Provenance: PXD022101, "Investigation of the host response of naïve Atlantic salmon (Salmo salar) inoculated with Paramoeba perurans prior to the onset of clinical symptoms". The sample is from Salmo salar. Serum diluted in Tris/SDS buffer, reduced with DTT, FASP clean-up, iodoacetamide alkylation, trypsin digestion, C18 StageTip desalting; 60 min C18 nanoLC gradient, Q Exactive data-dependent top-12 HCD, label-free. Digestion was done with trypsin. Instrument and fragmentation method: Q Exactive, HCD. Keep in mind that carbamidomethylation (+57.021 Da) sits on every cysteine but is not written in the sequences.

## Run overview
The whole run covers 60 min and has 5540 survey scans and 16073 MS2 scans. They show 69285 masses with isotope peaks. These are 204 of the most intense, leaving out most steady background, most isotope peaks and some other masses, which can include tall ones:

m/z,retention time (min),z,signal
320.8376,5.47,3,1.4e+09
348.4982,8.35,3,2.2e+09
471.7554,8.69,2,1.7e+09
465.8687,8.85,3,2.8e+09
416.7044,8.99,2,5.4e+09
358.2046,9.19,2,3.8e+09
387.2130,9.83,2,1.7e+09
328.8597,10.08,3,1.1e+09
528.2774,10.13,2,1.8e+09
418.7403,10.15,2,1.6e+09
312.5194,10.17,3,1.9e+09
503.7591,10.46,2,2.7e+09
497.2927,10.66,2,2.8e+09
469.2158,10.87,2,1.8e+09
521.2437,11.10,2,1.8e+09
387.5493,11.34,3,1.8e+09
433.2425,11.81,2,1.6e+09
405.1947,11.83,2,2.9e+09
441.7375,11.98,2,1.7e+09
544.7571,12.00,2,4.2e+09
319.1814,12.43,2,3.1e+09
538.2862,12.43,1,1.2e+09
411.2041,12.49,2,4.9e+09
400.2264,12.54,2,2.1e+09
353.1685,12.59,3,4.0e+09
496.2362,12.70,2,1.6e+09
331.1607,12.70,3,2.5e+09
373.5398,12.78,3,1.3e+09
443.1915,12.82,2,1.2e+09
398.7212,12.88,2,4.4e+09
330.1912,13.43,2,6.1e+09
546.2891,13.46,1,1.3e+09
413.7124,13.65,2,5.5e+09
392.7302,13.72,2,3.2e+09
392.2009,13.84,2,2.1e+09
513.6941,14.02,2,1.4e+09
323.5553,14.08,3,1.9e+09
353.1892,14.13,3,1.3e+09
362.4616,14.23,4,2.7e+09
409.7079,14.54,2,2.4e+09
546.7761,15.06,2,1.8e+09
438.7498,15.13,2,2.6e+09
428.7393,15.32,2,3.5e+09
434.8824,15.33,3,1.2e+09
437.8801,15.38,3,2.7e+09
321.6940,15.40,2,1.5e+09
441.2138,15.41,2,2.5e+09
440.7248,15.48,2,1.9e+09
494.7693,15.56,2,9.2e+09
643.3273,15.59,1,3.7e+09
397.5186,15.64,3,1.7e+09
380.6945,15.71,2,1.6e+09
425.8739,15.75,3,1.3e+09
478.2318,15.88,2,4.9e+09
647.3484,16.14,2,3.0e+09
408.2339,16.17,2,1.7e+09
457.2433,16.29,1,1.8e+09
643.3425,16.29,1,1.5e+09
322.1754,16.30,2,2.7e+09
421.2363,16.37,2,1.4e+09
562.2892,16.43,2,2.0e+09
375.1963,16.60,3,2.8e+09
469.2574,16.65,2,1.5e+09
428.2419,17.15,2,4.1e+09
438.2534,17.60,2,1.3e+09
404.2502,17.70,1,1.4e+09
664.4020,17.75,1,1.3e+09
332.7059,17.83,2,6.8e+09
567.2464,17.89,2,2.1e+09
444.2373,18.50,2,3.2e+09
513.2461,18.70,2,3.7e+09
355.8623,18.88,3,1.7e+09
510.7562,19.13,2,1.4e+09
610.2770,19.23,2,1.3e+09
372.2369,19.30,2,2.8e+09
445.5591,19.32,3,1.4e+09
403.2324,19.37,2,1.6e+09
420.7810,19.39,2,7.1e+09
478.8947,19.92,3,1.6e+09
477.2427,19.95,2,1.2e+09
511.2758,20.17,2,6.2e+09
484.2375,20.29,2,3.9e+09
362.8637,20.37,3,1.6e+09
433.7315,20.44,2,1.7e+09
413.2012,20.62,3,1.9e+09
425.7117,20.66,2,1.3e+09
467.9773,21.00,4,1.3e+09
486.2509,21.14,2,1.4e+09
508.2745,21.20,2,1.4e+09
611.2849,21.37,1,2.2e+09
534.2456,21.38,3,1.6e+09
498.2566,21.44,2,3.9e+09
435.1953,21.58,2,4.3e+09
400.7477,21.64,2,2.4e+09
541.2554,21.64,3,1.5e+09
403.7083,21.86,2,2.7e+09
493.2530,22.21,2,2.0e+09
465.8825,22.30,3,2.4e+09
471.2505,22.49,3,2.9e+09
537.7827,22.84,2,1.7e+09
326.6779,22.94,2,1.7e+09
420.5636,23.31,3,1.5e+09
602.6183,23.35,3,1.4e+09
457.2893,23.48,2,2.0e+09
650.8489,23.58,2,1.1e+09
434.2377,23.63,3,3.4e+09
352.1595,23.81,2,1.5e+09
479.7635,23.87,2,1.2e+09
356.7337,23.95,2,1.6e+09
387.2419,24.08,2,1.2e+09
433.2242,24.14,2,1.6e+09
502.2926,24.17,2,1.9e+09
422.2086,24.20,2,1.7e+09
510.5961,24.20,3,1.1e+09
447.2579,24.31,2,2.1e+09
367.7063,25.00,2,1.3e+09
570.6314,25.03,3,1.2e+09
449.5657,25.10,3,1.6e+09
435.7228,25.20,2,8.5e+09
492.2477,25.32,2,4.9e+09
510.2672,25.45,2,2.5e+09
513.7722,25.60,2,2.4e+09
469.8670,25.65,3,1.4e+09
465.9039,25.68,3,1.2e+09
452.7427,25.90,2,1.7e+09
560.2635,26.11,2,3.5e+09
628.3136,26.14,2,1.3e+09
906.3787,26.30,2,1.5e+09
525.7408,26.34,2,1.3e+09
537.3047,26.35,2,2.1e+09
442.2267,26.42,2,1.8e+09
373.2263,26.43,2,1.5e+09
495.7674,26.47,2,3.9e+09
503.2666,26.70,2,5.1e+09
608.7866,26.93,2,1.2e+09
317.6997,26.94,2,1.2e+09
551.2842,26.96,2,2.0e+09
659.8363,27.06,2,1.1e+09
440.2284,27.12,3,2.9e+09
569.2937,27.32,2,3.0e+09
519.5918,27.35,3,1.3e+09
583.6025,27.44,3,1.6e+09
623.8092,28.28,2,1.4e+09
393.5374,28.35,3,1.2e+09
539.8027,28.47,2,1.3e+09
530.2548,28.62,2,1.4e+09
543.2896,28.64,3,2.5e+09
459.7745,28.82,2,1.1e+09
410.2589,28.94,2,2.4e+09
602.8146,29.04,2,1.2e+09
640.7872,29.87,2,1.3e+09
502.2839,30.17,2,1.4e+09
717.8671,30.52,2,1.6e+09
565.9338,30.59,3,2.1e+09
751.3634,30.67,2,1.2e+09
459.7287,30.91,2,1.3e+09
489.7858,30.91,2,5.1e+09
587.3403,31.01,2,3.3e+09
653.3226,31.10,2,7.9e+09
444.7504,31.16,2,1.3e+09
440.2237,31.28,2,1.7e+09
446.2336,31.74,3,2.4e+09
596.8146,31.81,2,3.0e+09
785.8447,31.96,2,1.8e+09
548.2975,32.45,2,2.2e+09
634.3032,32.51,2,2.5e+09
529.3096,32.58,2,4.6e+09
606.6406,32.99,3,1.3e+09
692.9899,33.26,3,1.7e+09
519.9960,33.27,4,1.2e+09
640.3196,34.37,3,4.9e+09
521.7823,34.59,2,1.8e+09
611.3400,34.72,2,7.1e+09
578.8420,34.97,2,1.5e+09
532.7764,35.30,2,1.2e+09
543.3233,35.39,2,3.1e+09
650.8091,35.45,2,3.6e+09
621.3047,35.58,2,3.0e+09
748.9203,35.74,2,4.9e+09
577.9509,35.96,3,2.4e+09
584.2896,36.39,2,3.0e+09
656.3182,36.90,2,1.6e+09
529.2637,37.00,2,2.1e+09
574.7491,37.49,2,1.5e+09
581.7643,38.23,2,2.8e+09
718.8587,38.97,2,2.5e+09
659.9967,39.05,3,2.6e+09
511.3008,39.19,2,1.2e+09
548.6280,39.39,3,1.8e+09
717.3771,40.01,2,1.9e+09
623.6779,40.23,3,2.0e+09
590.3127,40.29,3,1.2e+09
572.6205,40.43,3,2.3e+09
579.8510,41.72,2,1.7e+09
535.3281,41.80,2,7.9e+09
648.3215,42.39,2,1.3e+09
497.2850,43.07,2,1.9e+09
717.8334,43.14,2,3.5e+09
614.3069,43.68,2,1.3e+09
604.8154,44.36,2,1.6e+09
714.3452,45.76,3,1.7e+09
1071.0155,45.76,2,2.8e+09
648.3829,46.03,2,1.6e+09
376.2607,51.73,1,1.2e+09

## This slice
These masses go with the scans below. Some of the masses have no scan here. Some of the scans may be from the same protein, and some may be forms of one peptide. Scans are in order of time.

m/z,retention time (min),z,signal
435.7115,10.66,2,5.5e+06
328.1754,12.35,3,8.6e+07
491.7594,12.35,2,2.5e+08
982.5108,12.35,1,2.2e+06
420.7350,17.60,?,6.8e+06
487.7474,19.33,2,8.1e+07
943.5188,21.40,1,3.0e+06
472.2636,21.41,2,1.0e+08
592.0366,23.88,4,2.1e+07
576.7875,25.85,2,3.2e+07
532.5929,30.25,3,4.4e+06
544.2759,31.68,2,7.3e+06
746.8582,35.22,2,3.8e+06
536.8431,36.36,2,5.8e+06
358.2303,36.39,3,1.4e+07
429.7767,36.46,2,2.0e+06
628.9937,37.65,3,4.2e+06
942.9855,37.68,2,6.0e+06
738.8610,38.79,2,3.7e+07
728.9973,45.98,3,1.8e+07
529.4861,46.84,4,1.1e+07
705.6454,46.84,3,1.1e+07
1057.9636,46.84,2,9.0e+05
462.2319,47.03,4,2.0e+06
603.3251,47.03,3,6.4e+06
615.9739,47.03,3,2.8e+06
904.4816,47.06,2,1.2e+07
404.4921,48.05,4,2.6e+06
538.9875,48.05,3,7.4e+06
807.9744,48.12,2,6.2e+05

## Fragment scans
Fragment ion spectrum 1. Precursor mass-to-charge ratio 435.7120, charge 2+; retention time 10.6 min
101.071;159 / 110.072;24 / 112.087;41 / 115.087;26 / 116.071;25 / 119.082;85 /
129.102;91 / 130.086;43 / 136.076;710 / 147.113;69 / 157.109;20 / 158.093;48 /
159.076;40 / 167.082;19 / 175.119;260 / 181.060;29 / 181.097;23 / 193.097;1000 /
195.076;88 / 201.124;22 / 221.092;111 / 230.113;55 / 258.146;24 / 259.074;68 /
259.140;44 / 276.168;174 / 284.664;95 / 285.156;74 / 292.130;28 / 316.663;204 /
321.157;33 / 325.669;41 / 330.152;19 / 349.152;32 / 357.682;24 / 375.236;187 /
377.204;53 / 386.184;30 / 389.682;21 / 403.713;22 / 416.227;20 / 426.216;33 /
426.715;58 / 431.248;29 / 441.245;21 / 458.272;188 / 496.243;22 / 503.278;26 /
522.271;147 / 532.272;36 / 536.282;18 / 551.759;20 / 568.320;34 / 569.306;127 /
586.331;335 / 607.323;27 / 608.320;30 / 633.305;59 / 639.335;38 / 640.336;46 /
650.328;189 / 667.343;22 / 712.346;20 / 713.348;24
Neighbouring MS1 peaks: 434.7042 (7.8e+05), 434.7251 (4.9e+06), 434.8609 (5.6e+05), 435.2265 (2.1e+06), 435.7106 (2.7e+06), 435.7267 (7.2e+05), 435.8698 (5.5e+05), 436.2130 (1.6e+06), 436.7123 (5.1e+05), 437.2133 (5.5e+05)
Fragment assignments: 101.071: immonium Q, 112.087: immonium R-NH3, 136.076: immonium Y, 157.109: y1-H2O, 158.093: y1-NH3, 175.119: y1, 193.097: a2, 201.124: VT internal, 221.092: b2, 259.140: y2-NH3, 276.168: y2, 292.130: YQ internal, 316.663: y5-H2O++, 321.157: a3, 325.669: y5++, 349.152: b3, 375.236: y3, 403.713: precursor-CH4SO++, 458.272: y4-CH4SO, 522.271: y4, 586.331: y5-CH4SO, 633.305: y5-NH3, 650.328: y5
First choice: GYQM[Oxidation]VTR, probability 99%
Source protein: Complement factor H (LOC106595673, A0ABM3CBC1)

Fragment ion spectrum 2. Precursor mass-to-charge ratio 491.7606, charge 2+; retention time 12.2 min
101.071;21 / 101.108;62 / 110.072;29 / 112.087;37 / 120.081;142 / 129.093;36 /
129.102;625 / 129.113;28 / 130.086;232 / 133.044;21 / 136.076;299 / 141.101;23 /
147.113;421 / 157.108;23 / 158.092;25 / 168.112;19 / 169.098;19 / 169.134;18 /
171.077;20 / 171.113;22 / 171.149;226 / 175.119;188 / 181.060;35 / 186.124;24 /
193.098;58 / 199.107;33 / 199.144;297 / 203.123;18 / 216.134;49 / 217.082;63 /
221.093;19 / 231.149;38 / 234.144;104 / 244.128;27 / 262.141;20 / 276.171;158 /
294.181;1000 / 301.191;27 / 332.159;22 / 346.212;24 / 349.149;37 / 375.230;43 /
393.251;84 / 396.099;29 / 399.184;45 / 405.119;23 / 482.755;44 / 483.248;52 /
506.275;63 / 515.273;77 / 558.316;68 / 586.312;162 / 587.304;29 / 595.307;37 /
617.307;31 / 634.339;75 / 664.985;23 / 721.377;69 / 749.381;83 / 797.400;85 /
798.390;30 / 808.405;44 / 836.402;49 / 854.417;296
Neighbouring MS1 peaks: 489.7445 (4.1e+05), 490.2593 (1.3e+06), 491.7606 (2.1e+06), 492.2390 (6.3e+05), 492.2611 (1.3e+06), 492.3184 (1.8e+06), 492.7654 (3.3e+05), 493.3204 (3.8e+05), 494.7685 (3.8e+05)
Relative to scan 1, this peptide measures about 112.10 Da heavier. Recurring here: scan 1's y1, y2 and y3.
Fragment assignments: 101.071: immonium Q, 101.108: a1, 112.087: immonium R-NH3, 129.113: immonium R, 136.076: immonium Y, 157.108: y1-H2O, 158.092: y1-NH3, 168.112: b2-H2O, 169.098: b2-NH3, 175.119: y1, 186.124: b2, 276.171: y2, 332.159: b3-NH3, 375.230: y3, 482.755: precursor-H2O++, 483.248: precursor-NH3++, 506.275: y4, 617.307: y5-NH3, 634.339: y5, 797.400: y6, 808.405: b7, 836.402: y7-H2O, 854.417: y7
First choice: KGYQMVTR, probability 99%
Source protein: Complement factor H (LOC106595673, A0ABM3CBC1)

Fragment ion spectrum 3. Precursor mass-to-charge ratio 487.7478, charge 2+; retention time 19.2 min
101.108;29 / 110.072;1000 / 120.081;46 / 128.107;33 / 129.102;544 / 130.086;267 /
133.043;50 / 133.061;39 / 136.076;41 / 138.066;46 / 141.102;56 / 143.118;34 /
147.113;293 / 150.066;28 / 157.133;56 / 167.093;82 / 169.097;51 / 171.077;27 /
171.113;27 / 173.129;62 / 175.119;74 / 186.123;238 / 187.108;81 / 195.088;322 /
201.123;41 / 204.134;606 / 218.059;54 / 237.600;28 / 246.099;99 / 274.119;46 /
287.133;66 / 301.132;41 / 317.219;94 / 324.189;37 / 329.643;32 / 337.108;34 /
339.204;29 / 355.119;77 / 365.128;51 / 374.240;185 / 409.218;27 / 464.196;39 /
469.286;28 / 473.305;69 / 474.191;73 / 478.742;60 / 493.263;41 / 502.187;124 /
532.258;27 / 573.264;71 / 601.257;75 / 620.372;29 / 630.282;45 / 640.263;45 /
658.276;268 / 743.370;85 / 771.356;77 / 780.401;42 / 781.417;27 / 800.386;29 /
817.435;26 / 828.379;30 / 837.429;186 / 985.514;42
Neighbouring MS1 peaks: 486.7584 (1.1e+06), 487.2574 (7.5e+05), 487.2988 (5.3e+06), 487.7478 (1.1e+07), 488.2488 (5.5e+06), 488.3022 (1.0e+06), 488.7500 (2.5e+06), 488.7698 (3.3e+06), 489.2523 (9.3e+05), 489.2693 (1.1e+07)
Fragment assignments: 101.108: immonium K, 110.072: immonium H, 120.081: immonium F, 129.102: y1-H2O, 130.086: y1-NH3, 133.043: immonium C(cam), 143.118: GL-CO internal, 147.113: y1, 167.093: a2, 171.113: GL internal, 186.123: y2-H2O, 187.108: y2-NH3, 195.088: b2, 204.134: y2, 218.059: GC internal, 301.132: b5++, 317.219: y3, 329.643: b6++, 337.108: b3-H2O, 355.119: b3, 365.128: GCF internal, 374.240: y4, 464.196: GCFV internal, 473.305: y5, 474.191: a4, 478.742: precursor-H2O++, 502.187: b4, 573.264: a5, 601.257: b5, 620.372: y6, 630.282: a6, 640.263: b6-H2O, 658.276: b6, 743.370: a7, 771.356: b7, 780.401: y7, 800.386: a8, 828.379: b8, 837.429: y8
First choice: HGCFVGLGK, probability 99%
Source protein: Alpha-2-macroglobulin (LOC106612537, A0ABM3FAY5)

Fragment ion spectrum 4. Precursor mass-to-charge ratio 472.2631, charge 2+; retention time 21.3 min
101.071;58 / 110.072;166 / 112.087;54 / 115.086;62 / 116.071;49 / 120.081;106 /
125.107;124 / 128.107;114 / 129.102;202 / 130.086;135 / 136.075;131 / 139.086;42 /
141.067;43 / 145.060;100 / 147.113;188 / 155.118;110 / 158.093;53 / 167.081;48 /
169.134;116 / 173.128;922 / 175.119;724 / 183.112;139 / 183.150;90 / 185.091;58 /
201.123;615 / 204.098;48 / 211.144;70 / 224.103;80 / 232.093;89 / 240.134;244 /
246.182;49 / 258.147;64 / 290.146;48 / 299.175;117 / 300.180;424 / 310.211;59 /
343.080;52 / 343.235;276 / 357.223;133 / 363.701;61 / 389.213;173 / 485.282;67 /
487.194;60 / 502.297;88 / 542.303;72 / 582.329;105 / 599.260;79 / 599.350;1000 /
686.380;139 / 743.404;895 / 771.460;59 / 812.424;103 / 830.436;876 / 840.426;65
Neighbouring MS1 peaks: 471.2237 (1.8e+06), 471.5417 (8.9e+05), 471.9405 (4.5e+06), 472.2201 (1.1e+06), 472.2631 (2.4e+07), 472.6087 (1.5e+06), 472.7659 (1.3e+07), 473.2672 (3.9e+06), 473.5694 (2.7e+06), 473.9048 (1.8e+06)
Fragment assignments: 112.087: immonium R-NH3, 145.060: SG internal, 158.093: y1-NH3, 167.081: SP-H2O internal, 173.128: a2, 175.119: y1, 183.112: b2-H2O, 183.150: PL-CO internal, 185.091: SP internal, 201.123: b2, 211.144: PL internal, 232.093: SGS internal, 240.134: b3-H2O, 258.147: b3, 290.146: y2, 300.180: y5++, 310.211: PLV internal, 389.213: y3, 502.297: y4, 582.329: y5-NH3, 599.350: y5, 686.380: y6, 743.404: y7, 812.424: y8-H2O, 830.436: y8
First choice: LSGSPLVDR, probability 99%
Source protein: Alpha-2-macroglobulin (LOC106612537, A0ABM3FAY5)

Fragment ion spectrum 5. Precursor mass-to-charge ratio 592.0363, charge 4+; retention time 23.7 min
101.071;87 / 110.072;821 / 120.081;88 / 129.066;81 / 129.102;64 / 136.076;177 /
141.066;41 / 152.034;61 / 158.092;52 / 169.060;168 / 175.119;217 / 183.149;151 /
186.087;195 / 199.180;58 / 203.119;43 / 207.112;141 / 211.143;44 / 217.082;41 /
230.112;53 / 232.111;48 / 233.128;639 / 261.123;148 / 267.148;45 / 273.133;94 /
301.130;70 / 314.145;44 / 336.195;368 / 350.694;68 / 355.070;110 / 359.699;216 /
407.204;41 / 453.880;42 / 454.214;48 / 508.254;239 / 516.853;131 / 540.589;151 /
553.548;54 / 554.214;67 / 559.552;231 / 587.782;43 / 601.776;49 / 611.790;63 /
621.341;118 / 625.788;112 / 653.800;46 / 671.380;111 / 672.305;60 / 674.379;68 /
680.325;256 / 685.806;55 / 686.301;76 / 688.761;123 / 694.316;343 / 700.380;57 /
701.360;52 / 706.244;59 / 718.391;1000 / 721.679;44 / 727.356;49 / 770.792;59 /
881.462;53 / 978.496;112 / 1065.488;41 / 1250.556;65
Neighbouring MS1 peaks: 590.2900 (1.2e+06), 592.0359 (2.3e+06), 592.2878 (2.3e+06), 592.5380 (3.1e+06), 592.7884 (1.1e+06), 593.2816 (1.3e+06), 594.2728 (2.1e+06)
Fragment assignments: 101.071: immonium Q, 110.072: immonium H, 136.076: immonium Y, 158.092: a2, 169.060: b2-NH3, 175.119: y1, 183.149: PL-CO internal, 186.087: b2, 211.143: PL internal, 233.128: PY-CO internal, 261.123: PY internal, 273.133: YH-CO internal, 301.130: YH internal, 314.145: b3, 350.694: y6-H2O++, 359.699: y6++, 407.204: y3, 508.254: y4, 587.782: precursor-NH3++++, 621.341: y5, 625.788: b10++, 685.806: b11-NH3++, 686.301: b11-NH3++ M+1, 694.316: b11++, 700.380: y6-H2O, 701.360: y6-NH3, 718.391: y6, 727.356: y17+++, 881.462: y7, 978.496: y8, 1250.556: b10
First choice: GQQYHRPYGYHPYPLTMTR, probability 99%
Source protein: Alpha-2-macroglobulin (LOC106612537, A0ABM3FAY5)

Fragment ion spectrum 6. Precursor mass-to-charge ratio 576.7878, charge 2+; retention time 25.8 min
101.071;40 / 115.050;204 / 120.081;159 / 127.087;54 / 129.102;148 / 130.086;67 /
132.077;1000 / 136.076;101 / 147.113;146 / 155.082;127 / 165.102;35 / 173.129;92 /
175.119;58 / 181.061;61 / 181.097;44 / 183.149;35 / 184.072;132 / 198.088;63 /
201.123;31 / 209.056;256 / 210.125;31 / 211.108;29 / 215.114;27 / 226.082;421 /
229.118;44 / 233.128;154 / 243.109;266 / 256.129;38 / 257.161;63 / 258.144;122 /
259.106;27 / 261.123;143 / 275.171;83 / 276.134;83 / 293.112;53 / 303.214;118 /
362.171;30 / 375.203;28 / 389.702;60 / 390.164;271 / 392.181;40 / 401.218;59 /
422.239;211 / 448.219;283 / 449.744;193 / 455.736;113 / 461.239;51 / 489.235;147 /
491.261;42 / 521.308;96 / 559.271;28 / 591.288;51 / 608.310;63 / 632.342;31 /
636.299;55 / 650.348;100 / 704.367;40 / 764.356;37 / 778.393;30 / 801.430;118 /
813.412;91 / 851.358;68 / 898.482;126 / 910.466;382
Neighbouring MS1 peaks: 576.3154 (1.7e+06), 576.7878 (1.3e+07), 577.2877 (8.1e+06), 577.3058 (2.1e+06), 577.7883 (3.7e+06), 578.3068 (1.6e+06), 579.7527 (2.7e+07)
Fragment assignments: 101.071: immonium Q, 120.081: immonium F, 129.102: y1-H2O, 130.086: y1-NH3, 136.076: immonium Y, 147.113: y1, 215.114: a2, 226.082: b2-NH3, 243.109: b2, 257.161: y2-H2O, 258.144: y2-NH3, 275.171: y2, 375.203: VFQ internal, 390.164: PYE internal, 392.181: YEV internal, 422.239: y3, 455.736: y7++, 489.235: PYEV internal, 521.308: y4, 632.342: y5-H2O, 636.299: PYEVF internal, 650.348: y5, 764.356: PYEVFQ internal, 813.412: y6, 910.466: y7
First choice: NQPYEVFQK, probability 99%
Source protein: Alpha-2-macroglobulin (LOC106612537, A0ABM3FAY5)
Another precursor seems to contribute: GPTPPLGLNCK [z=2] - 155.082: b2, 256.129: b3, 591.288: y5, 801.430: y7, 898.482: y8

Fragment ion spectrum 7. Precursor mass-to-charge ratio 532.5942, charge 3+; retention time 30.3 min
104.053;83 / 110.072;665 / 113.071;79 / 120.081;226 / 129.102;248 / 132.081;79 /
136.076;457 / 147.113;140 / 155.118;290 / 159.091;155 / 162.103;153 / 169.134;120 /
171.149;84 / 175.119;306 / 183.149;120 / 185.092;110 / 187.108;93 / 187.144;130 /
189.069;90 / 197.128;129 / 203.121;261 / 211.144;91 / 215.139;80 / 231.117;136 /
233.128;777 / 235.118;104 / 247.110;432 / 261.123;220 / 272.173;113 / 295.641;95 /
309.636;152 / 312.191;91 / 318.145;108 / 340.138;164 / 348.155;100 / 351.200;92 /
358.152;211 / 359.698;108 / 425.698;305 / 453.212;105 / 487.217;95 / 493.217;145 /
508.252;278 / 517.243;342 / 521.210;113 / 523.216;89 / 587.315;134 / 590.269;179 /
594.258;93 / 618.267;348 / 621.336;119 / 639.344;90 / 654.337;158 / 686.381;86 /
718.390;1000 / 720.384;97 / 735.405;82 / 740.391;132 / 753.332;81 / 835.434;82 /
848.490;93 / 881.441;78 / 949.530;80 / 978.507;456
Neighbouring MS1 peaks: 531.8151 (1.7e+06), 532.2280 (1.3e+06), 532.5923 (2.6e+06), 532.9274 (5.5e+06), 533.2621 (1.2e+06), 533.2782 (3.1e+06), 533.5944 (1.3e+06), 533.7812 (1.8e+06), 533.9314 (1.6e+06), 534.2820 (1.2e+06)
Compared with scan 5, this peptide measures about 769.36 Da lighter. Recurring here: scan 5's y1, y4, y5, y6, y6++ and y8. Moved by the same mass, divided by the ion's charge: scan 5's b11++ to 309.636 (b5++ here).
Fragment assignments: 104.053: immonium M, 110.072: immonium H, 136.076: immonium Y, 175.119: y1, 183.149: PL-CO internal, 187.144: LT-CO internal, 197.128: LT-H2O internal, 211.144: PL internal, 215.139: LT internal, 233.128: a2, 235.118: HP internal, 261.123: b2, 309.636: b5++, 312.191: PLT internal, 318.145: b3, 358.152: GYH internal, 359.698: y6++, 508.252: y4, 521.210: YGYH internal, 590.269: a5, 618.267: b5, 621.336: y5, 718.390: y6, 978.507: y8
First choice: PYGYHPYPLTMTR, probability 99%
Source protein: Alpha-2-macroglobulin (LOC106612537, A0ABM3FAY5)

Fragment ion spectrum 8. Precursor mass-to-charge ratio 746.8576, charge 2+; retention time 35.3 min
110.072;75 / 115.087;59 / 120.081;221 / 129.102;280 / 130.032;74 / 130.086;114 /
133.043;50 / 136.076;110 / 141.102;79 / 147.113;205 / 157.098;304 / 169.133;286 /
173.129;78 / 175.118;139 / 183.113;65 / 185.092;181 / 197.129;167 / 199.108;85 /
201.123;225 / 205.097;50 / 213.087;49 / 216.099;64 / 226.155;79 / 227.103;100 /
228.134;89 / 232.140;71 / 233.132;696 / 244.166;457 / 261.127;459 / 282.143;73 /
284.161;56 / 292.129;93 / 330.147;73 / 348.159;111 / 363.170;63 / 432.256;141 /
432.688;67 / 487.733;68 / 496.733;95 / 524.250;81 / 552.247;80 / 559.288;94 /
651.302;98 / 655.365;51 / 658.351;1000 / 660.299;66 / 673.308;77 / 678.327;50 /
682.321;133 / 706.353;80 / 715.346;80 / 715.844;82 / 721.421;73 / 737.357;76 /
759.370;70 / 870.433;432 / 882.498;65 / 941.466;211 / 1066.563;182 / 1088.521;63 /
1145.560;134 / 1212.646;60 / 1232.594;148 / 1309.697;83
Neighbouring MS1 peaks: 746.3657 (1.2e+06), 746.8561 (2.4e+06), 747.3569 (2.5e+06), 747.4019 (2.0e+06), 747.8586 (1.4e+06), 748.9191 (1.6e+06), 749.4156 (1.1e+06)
Fragment assignments: 120.081: immonium F, 173.129: LS-CO internal, 175.118: y1, 183.113: LS-H2O internal, 185.092: PD-CO internal, 197.129: b2-CH4SO, 199.108: PE-CO internal, 201.123: LS internal, 205.097: GF internal, 213.087: PD internal, 227.103: PE internal, 232.140: y2, 233.132: a2, 261.127: b2, 284.161: b3-CH4SO, 292.129: SGF internal, 330.147: b3-H2O, 348.159: b3, 432.256: y4, 524.250: a5, 552.247: b5, 559.288: b6-CH4SO, 658.351: y6, 870.433: y8, 941.466: y9, 1145.560: y11, 1232.594: y12
First choice: M[Oxidation]LSGFAPDPESLGR, probability 99%
Source protein: Alpha-2-macroglobulin (LOC106612537, A0ABM3FAY5)

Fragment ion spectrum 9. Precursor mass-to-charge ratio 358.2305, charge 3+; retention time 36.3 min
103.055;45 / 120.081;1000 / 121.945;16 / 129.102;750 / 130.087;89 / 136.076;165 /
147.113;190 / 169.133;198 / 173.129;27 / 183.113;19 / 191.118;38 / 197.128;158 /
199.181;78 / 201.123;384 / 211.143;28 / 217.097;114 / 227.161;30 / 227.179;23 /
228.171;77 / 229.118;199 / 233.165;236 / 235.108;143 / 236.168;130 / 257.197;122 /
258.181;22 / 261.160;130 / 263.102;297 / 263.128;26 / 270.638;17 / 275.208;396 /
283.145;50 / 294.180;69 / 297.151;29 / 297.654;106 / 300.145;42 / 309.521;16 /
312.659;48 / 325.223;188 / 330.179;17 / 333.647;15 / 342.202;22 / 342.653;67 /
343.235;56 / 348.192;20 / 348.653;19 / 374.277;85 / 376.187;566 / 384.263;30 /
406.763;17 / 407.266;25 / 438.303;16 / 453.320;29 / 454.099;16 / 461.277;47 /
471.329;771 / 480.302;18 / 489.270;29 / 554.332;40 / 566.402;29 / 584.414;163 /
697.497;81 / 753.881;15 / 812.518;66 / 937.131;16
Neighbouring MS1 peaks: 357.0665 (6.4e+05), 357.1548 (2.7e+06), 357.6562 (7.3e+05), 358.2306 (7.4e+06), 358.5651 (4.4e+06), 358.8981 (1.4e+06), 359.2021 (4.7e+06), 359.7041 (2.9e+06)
Fragment assignments: 120.081: immonium F, 129.102: y1-H2O, 130.087: y1-NH3, 147.113: y1, 169.133: PV-CO internal, 197.128: PV internal, 201.123: DL-CO internal, 211.143: LP internal, 228.171: VK internal, 229.118: DL internal, 233.165: a2, 235.108: FD-CO internal, 236.168: y4++, 257.197: y2-H2O, 258.181: y2-NH3, 261.160: b2, 263.102: FD internal, 275.208: y2, 325.223: PVK internal, 342.202: DLL internal, 348.192: a3, 374.277: y3, 376.187: b3, 406.763: y7++, 453.320: y4-H2O, 461.277: a4, 471.329: y4, 480.302: y8++, 489.270: b4, 584.414: y5, 697.497: y6, 812.518: y7
First choice: IFDLLPVKK, probability 99%
Source protein: Alpha-2-macroglobulin (LOC106612537, A0ABM3FAY5)

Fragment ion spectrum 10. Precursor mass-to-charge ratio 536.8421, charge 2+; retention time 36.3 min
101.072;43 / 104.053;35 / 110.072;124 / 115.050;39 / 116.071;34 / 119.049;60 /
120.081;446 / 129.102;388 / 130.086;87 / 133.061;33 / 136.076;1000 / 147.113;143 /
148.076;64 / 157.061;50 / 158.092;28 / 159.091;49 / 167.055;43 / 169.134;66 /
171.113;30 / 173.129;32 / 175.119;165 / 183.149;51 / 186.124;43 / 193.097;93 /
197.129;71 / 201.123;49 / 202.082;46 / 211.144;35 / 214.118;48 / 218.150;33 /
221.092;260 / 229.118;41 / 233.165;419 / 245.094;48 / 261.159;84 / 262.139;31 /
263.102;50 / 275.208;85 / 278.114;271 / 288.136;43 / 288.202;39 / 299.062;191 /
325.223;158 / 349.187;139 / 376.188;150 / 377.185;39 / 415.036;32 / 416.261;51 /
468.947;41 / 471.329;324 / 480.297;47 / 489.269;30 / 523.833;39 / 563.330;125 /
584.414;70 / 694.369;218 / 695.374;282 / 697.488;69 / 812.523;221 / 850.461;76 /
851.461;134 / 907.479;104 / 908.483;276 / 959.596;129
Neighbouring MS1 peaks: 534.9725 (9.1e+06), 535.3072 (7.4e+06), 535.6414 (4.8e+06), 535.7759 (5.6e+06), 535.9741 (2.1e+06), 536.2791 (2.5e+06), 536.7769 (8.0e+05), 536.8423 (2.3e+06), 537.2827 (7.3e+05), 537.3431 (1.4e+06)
Same neutral mass as scan 9, at another charge and at about the same time. Recurring here: scan 9's b4, y1, y2, y4, y5, y6, y7 and y8++.
Fragment assignments: 120.081: immonium F, 129.102: y1-H2O, 130.086: y1-NH3, 147.113: y1, 233.165: a2, 261.159: b2, 275.208: y2, 325.223: PVK internal, 376.188: b3, 471.329: y4, 480.297: y8++, 489.269: b4, 584.414: y5, 697.488: y6, 812.523: y7, 959.596: y8
First choice: IFDLLPVKK, probability 99%
Source protein: Alpha-2-macroglobulin (LOC106612537, A0ABM3FAY5)

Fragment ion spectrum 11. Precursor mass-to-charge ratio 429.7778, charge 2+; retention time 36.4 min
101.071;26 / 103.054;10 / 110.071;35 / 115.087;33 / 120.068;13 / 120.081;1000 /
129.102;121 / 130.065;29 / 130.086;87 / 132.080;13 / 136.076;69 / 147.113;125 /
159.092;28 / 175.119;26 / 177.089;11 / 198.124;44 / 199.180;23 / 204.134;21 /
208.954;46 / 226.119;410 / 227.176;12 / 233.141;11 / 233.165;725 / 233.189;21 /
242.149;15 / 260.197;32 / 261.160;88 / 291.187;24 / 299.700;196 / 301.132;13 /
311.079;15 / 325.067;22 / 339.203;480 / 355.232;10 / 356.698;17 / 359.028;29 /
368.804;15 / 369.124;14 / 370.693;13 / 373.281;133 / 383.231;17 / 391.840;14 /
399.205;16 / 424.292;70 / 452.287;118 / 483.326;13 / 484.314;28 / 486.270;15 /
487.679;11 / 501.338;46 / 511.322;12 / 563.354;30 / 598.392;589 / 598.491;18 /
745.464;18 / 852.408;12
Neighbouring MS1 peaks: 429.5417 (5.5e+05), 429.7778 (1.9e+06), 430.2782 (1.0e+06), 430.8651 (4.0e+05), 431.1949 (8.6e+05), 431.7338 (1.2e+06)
Fragment assignments: 101.071: immonium Q, 120.081: immonium F, 129.102: y1-H2O, 130.086: y1-NH3, 147.113: y1, 198.124: PQ-CO internal, 199.180: LI-CO internal, 226.119: PQ internal, 227.176: LI internal, 233.165: a2, 242.149: QL internal, 260.197: y2, 261.160: b2, 291.187: y5-NH3++, 299.700: y5++, 339.203: PQL internal, 355.232: QLI internal, 373.281: y3, 452.287: PQLI internal, 483.326: y4-H2O, 484.314: y4-NH3, 486.270: b4, 501.338: y4, 598.392: y5, 745.464: y6
First choice: LFPQLIK, probability 99%
Source protein: Fructose-bisphosphate aldolase (ALDOA, C0H9I1)

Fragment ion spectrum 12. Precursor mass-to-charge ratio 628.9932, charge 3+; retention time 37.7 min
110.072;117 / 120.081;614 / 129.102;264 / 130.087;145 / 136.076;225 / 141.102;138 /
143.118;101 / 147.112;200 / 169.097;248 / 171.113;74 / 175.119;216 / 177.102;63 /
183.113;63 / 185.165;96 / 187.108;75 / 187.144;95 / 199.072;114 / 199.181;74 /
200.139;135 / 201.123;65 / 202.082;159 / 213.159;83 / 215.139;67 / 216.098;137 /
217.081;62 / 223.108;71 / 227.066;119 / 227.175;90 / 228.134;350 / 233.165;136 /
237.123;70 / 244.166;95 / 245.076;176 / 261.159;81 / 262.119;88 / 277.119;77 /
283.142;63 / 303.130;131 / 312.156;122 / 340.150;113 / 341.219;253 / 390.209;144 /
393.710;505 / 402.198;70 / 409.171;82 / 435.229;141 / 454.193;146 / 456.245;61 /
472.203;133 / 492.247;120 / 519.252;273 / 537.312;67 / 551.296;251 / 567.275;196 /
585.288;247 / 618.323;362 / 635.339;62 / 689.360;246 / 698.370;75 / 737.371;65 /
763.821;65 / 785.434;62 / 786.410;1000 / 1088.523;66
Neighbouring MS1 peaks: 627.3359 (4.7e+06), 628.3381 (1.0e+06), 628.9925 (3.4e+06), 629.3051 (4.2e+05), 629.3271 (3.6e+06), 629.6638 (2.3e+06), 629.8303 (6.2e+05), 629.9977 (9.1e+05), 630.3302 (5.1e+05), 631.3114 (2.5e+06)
Fragment assignments: 141.102: PA-CO internal, 143.118: AV-CO internal, 169.097: PA internal, 171.113: AV internal, 175.119: y1, 185.165: IV-CO internal, 187.108: VS internal, 199.181: LI-CO internal, 200.139: IN-CO internal, 202.082: SN internal, 213.159: IV internal, 216.098: NT internal, 217.081: a2, 227.066: b2-H2O, 227.175: LI internal, 228.134: IN internal, 245.076: b2, 303.130: SNT internal, 340.150: b3-H2O, 341.219: INL internal, 390.209: y3, 393.710: y7++, 402.198: VSNT internal, 435.229: y8-H2O++, 454.193: b4-H2O, 456.245: DINL internal, 472.203: b4, 492.247: y9-H2O++, 519.252: y4, 567.275: b5-H2O, 585.288: b5, 618.323: y5, 689.360: y6, 698.370: b6, 786.410: y7, 1088.523: y10
First choice: EDINLIVSNTPAVENTR, probability 99%
Source protein: Alpha-2-macroglobulin (LOC106612537, A0ABM3FAY5)

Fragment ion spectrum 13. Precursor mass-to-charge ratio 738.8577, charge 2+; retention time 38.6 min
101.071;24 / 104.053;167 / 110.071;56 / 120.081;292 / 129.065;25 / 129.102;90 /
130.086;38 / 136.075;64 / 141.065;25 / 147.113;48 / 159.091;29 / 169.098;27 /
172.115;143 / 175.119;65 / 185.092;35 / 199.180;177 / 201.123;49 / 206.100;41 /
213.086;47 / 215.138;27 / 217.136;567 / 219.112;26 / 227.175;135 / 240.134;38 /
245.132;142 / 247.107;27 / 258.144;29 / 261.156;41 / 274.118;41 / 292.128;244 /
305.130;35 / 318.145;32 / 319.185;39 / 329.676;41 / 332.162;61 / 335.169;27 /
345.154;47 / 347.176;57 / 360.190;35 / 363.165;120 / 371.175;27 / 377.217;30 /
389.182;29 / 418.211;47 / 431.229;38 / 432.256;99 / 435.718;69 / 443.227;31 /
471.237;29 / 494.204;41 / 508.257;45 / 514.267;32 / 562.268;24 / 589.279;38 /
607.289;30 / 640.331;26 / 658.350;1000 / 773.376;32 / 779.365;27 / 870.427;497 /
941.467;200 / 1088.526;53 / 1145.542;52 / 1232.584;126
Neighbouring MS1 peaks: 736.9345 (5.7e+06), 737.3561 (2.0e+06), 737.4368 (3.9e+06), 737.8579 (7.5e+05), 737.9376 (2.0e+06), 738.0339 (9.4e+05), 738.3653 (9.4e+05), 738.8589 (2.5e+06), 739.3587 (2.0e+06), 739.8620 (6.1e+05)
Against scan 8, this peptide measures about 16.00 Da lighter. The peaks in common include scan 8's y1, y4, y6, y8, y9, y11 and y12. Moved by the same mass: that scan's b2 to 245.132, b3 to 332.162.
Fragment assignments: 104.053: immonium M, 120.081: immonium F, 169.098: AP internal, 175.119: y1, 185.092: PD-CO internal, 201.123: LS internal, 213.086: PD internal, 217.136: a2, 219.112: FA internal, 240.134: LSG-H2O internal, 245.132: b2, 258.144: LSG internal, 274.118: SGF-H2O internal, 292.128: SGF internal, 332.162: b3, 363.165: SGFA internal, 371.175: b4-H2O, 389.182: b4, 432.256: y4, 435.718: y8++, 471.237: y9++, 589.279: b6-H2O, 607.289: b6, 658.350: y6, 773.376: y7, 870.427: y8, 941.467: y9, 1088.526: y10, 1145.542: y11, 1232.584: y12
First choice: MLSGFAPDPESLGR, probability 99%
Source protein: Alpha-2-macroglobulin (LOC106612537, A0ABM3FAY5)

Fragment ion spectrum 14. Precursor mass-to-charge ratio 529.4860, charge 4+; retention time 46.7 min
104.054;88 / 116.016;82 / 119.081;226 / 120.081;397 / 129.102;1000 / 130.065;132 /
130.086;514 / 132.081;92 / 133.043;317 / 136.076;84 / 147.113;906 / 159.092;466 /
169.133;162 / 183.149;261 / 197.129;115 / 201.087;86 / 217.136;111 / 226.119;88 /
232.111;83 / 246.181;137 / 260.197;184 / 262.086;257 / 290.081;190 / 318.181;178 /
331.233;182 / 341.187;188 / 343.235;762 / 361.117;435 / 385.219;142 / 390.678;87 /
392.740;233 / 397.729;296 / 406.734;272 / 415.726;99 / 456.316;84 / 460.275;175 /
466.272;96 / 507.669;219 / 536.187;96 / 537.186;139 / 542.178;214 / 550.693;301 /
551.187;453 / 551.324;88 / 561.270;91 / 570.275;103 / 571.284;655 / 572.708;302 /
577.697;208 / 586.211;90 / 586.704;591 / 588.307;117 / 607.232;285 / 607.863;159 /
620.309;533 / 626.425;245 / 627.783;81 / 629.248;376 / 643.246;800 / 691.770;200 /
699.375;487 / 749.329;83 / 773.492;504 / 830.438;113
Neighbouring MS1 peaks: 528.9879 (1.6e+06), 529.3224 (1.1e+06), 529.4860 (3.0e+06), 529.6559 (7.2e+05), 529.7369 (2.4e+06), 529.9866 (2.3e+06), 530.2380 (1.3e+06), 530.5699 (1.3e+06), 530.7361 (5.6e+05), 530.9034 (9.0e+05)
Fragment assignments: 129.102: y1-H2O, 130.086: y1-NH3, 133.043: immonium C(cam), 147.113: y1, 159.092: immonium W, 260.197: y2, 262.086: b2, 331.233: y3, 361.117: CEA internal, 415.726: y7++, 460.275: y4, 620.309: y5, 627.783: y11++, 749.329: y13++, 830.438: y7
First choice: TCVEQGWDSALPICEALK with a calcium ion in place of two protons (+37.947 Da); the site is not settled, probability 90%
Source protein: Complement factor H (LOC106595673, A0ABM3CBC1)

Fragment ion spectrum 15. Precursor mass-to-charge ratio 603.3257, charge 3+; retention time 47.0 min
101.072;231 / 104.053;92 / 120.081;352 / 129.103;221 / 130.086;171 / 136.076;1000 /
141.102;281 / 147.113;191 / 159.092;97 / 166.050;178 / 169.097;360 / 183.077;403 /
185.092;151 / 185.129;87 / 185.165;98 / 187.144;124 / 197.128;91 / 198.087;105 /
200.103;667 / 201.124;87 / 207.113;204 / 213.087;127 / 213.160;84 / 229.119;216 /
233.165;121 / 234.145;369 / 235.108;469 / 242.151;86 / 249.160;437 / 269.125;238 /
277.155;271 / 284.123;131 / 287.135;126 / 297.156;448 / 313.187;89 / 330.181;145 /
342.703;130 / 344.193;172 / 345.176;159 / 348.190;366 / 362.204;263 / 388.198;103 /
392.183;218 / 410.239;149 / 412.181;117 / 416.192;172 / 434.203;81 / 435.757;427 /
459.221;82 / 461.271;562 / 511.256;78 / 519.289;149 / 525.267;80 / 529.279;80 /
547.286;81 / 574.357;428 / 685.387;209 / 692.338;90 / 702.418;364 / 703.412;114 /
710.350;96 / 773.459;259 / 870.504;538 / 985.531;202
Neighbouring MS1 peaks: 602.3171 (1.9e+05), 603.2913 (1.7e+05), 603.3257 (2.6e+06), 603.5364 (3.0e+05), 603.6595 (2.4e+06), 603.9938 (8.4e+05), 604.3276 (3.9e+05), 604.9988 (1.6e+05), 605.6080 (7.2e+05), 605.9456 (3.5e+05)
Fragment assignments: 101.072: immonium Q, 120.081: immonium F, 129.103: y1-H2O, 130.086: y1-NH3, 136.076: immonium Y, 141.102: PA-CO internal, 147.113: y1, 169.097: PA internal, 183.077: b2-NH3, 185.092: DP-CO internal, 185.165: IV-CO internal, 200.103: b2, 201.124: ID-CO internal, 207.113: SF-CO internal, 213.087: DP internal, 213.160: IV internal, 229.119: ID internal, 234.145: y2, 235.108: SF internal, 242.151: QI internal, 249.160: IY-CO internal, 269.125: b3-H2O, 277.155: IY internal, 284.123: DPA internal, 287.135: b3, 297.156: PAQ internal, 313.187: AQI internal, 330.181: SFI-H2O internal, 342.703: y6-H2O++, 344.193: y3-H2O, 345.176: y3-NH3, 348.190: SFI internal, 362.204: y3, 392.183: YID internal, 410.239: PAQI internal, 412.181: DPAQ internal, 416.192: b4-H2O, 434.203: b4, 435.757: y8++, 461.271: y4, 511.256: SFIY internal, 519.289: a5, 529.279: b5-H2O, 547.286: b5, 574.357: y5, 685.387: y6-NH3, 692.338: b6-H2O, 702.418: y6, 710.350: b6, 773.459: y7, 870.504: y8, 985.531: y9
First choice: AQSFIYIDPAQIVQSK, probability 99%
Source protein: Alpha-2-macroglobulin (LOC106612537, A0ABM3FAY5)

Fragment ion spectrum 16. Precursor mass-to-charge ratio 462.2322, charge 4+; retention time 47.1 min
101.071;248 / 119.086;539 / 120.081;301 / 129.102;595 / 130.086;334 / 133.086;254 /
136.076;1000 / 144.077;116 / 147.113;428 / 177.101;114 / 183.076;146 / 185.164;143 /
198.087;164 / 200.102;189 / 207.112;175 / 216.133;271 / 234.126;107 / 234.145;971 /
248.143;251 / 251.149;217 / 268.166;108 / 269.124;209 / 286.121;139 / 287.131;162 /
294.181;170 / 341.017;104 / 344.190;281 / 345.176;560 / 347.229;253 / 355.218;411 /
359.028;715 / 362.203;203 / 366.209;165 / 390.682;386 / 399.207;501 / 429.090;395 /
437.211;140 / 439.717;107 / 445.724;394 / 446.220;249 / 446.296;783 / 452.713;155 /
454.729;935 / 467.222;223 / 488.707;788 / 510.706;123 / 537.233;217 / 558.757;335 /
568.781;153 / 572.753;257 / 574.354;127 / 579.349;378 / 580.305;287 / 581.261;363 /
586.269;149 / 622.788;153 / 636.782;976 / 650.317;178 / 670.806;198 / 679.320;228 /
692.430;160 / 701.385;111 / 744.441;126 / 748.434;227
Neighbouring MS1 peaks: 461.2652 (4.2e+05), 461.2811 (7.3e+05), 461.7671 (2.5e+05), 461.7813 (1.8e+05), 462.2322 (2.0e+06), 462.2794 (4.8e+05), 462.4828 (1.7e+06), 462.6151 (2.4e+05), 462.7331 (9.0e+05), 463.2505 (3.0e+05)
Relative to scan 15, the neutral mass is about 37.94 Da heavier. Recurring here: scan 15's b2, b3, y1, y2, y3 and y5.
Fragment assignments: 101.071: immonium Q, 120.081: immonium F, 129.102: y1-H2O, 130.086: y1-NH3, 136.076: immonium Y, 147.113: y1, 183.076: b2-NH3, 200.102: b2, 216.133: y2-H2O, 234.145: y2, 269.124: b3-H2O, 287.131: b3, 344.190: y3-H2O, 345.176: y3-NH3, 362.203: y3, 568.781: y10++, 574.354: y5, 650.317: y11++
First choice: AQSFIYIDPAQIVQSK, carrying a calcium ion in place of two protons (+37.947 Da) at an undetermined site, probability 90%
Source protein: Alpha-2-macroglobulin (LOC106612537, A0ABM3FAY5)

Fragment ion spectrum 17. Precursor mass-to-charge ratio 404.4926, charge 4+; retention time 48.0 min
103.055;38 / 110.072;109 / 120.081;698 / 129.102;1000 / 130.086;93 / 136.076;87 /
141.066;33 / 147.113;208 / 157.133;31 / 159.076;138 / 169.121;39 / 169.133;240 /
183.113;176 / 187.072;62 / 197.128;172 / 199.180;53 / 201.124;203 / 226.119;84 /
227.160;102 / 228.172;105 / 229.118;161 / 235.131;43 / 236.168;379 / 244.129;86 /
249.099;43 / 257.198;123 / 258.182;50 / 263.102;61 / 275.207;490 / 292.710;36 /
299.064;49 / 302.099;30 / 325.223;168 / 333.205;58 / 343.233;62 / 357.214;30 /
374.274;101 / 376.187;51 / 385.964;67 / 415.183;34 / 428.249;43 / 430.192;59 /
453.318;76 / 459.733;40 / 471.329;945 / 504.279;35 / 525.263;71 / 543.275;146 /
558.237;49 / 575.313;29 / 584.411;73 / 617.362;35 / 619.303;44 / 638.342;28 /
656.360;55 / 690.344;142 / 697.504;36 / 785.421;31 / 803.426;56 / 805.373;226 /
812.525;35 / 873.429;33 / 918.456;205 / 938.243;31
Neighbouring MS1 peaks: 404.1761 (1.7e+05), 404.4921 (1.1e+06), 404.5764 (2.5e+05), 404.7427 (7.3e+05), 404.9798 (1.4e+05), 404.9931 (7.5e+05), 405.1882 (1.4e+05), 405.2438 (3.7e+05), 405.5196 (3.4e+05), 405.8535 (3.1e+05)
Relative to scan 9, this peptide measures about 542.27 Da heavier. The peaks in common include scan 9's y1, y2, y3, y4, y4++, y5, y6 and y7. Shifted by that mass: scan 9's b2 to 803.426 (b7 here), b3 to 918.456 (b8 here).
Fragment assignments: 120.081: immonium F, 129.102: y1-H2O, 130.086: y1-NH3, 147.113: y1, 159.076: DA-CO internal, 169.133: PV-CO internal, 187.072: DA internal, 197.128: PV internal, 201.124: a2, 228.172: VK internal, 229.118: b2, 236.168: y4++, 244.129: DK internal, 257.198: y2-H2O, 258.182: y2-NH3, 263.102: FD internal, 275.207: y2, 292.710: y5++, 302.099: DAD internal, 325.223: PVK internal, 357.214: DKI internal, 374.274: y3, 376.187: IFD internal, 415.183: b4, 428.249: ADKI internal, 430.192: DADK internal, 453.318: y4-H2O, 459.733: b8++, 471.329: y4, 504.279: DKIF internal, 525.263: b5-H2O, 543.275: b5, 584.411: y5, 656.360: b6, 697.504: y6, 785.421: b7-H2O, 803.426: b7, 812.525: y7, 918.456: b8
First choice: LDADKIFDLLPVKK, probability 99%
Source protein: Alpha-2-macroglobulin (LOC106612537, A0ABM3FAY5)

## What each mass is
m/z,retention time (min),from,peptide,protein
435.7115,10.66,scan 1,GYQM[Oxidation]VTR,Complement factor H (A0ABM3CBC1)
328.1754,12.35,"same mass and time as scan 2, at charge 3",KGYQMVTR,Complement factor H (A0ABM3CBC1)
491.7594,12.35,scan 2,KGYQMVTR,Complement factor H (A0ABM3CBC1)
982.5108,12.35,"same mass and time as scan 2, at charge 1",KGYQMVTR,Complement factor H (A0ABM3CBC1)
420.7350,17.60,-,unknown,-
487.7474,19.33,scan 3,HGCFVGLGK,Alpha-2-macroglobulin (A0ABM3FAY5)
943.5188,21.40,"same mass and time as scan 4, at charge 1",LSGSPLVDR,Alpha-2-macroglobulin (A0ABM3FAY5)
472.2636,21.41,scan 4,LSGSPLVDR,Alpha-2-macroglobulin (A0ABM3FAY5)
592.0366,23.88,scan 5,GQQYHRPYGYHPYPLTMTR,Alpha-2-macroglobulin (A0ABM3FAY5)
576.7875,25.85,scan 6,NQPYEVFQK,Alpha-2-macroglobulin (A0ABM3FAY5)
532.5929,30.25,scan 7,PYGYHPYPLTMTR,Alpha-2-macroglobulin (A0ABM3FAY5)
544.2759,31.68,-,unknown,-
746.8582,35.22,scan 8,M[Oxidation]LSGFAPDPESLGR,Alpha-2-macroglobulin (A0ABM3FAY5)
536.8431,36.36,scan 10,IFDLLPVKK,Alpha-2-macroglobulin (A0ABM3FAY5)
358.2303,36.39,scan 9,IFDLLPVKK,Alpha-2-macroglobulin (A0ABM3FAY5)
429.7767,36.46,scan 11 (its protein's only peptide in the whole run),LFPQLIK,ALDOA (rests on one peptide)
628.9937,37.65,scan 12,EDINLIVSNTPAVENTR,Alpha-2-macroglobulin (A0ABM3FAY5)
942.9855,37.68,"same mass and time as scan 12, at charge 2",EDINLIVSNTPAVENTR,Alpha-2-macroglobulin (A0ABM3FAY5)
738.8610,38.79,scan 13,MLSGFAPDPESLGR,Alpha-2-macroglobulin (A0ABM3FAY5)
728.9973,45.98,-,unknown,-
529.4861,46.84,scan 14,"TCVEQGWDSALPICEALK plus a calcium ion in place of two protons (+37.947 Da), site not determined",Complement factor H (A0ABM3CBC1)
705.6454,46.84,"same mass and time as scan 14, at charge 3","TCVEQGWDSALPICEALK, carrying a calcium ion in place of two protons (+37.947 Da) at an undetermined site",Complement factor H (A0ABM3CBC1)
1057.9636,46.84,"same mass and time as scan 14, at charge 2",TCVEQGWDSALPICEALK with a calcium ion in place of two protons (+37.947 Da); the site is not settled,Complement factor H (A0ABM3CBC1)
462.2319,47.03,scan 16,AQSFIYIDPAQIVQSK with a calcium ion in place of two protons (+37.947 Da) (unlocalised),Alpha-2-macroglobulin (A0ABM3FAY5)
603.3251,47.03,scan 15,AQSFIYIDPAQIVQSK,Alpha-2-macroglobulin (A0ABM3FAY5)
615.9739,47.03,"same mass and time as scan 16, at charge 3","AQSFIYIDPAQIVQSK and a calcium ion in place of two protons (+37.947 Da), position not fixed by the fragments",Alpha-2-macroglobulin (A0ABM3FAY5)
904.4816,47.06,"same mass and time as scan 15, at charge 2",AQSFIYIDPAQIVQSK,Alpha-2-macroglobulin (A0ABM3FAY5)
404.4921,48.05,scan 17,LDADKIFDLLPVKK,Alpha-2-macroglobulin (A0ABM3FAY5)
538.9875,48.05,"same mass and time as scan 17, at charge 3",LDADKIFDLLPVKK,Alpha-2-macroglobulin (A0ABM3FAY5)
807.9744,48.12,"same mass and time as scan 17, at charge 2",LDADKIFDLLPVKK,Alpha-2-macroglobulin (A0ABM3FAY5)

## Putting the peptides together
- Scans 1, 2 and 14: 3 peptides of Complement factor H (LOC106595673, A0ABM3CBC1). These scans cover residues 118-125 and 130-147 of its 825 residues.
- Scans 3, 4, 5, 6, 7, 8, 9, 10, 12, 13, 15, 16 and 17: 10 peptides of Alpha-2-macroglobulin (LOC106612537, A0ABM3FAY5). These scans cover residues 429-445, 629-642, 677-685, 706-724, 1073-1088, 1098-1106 and 1387-1409 of its 1472 residues.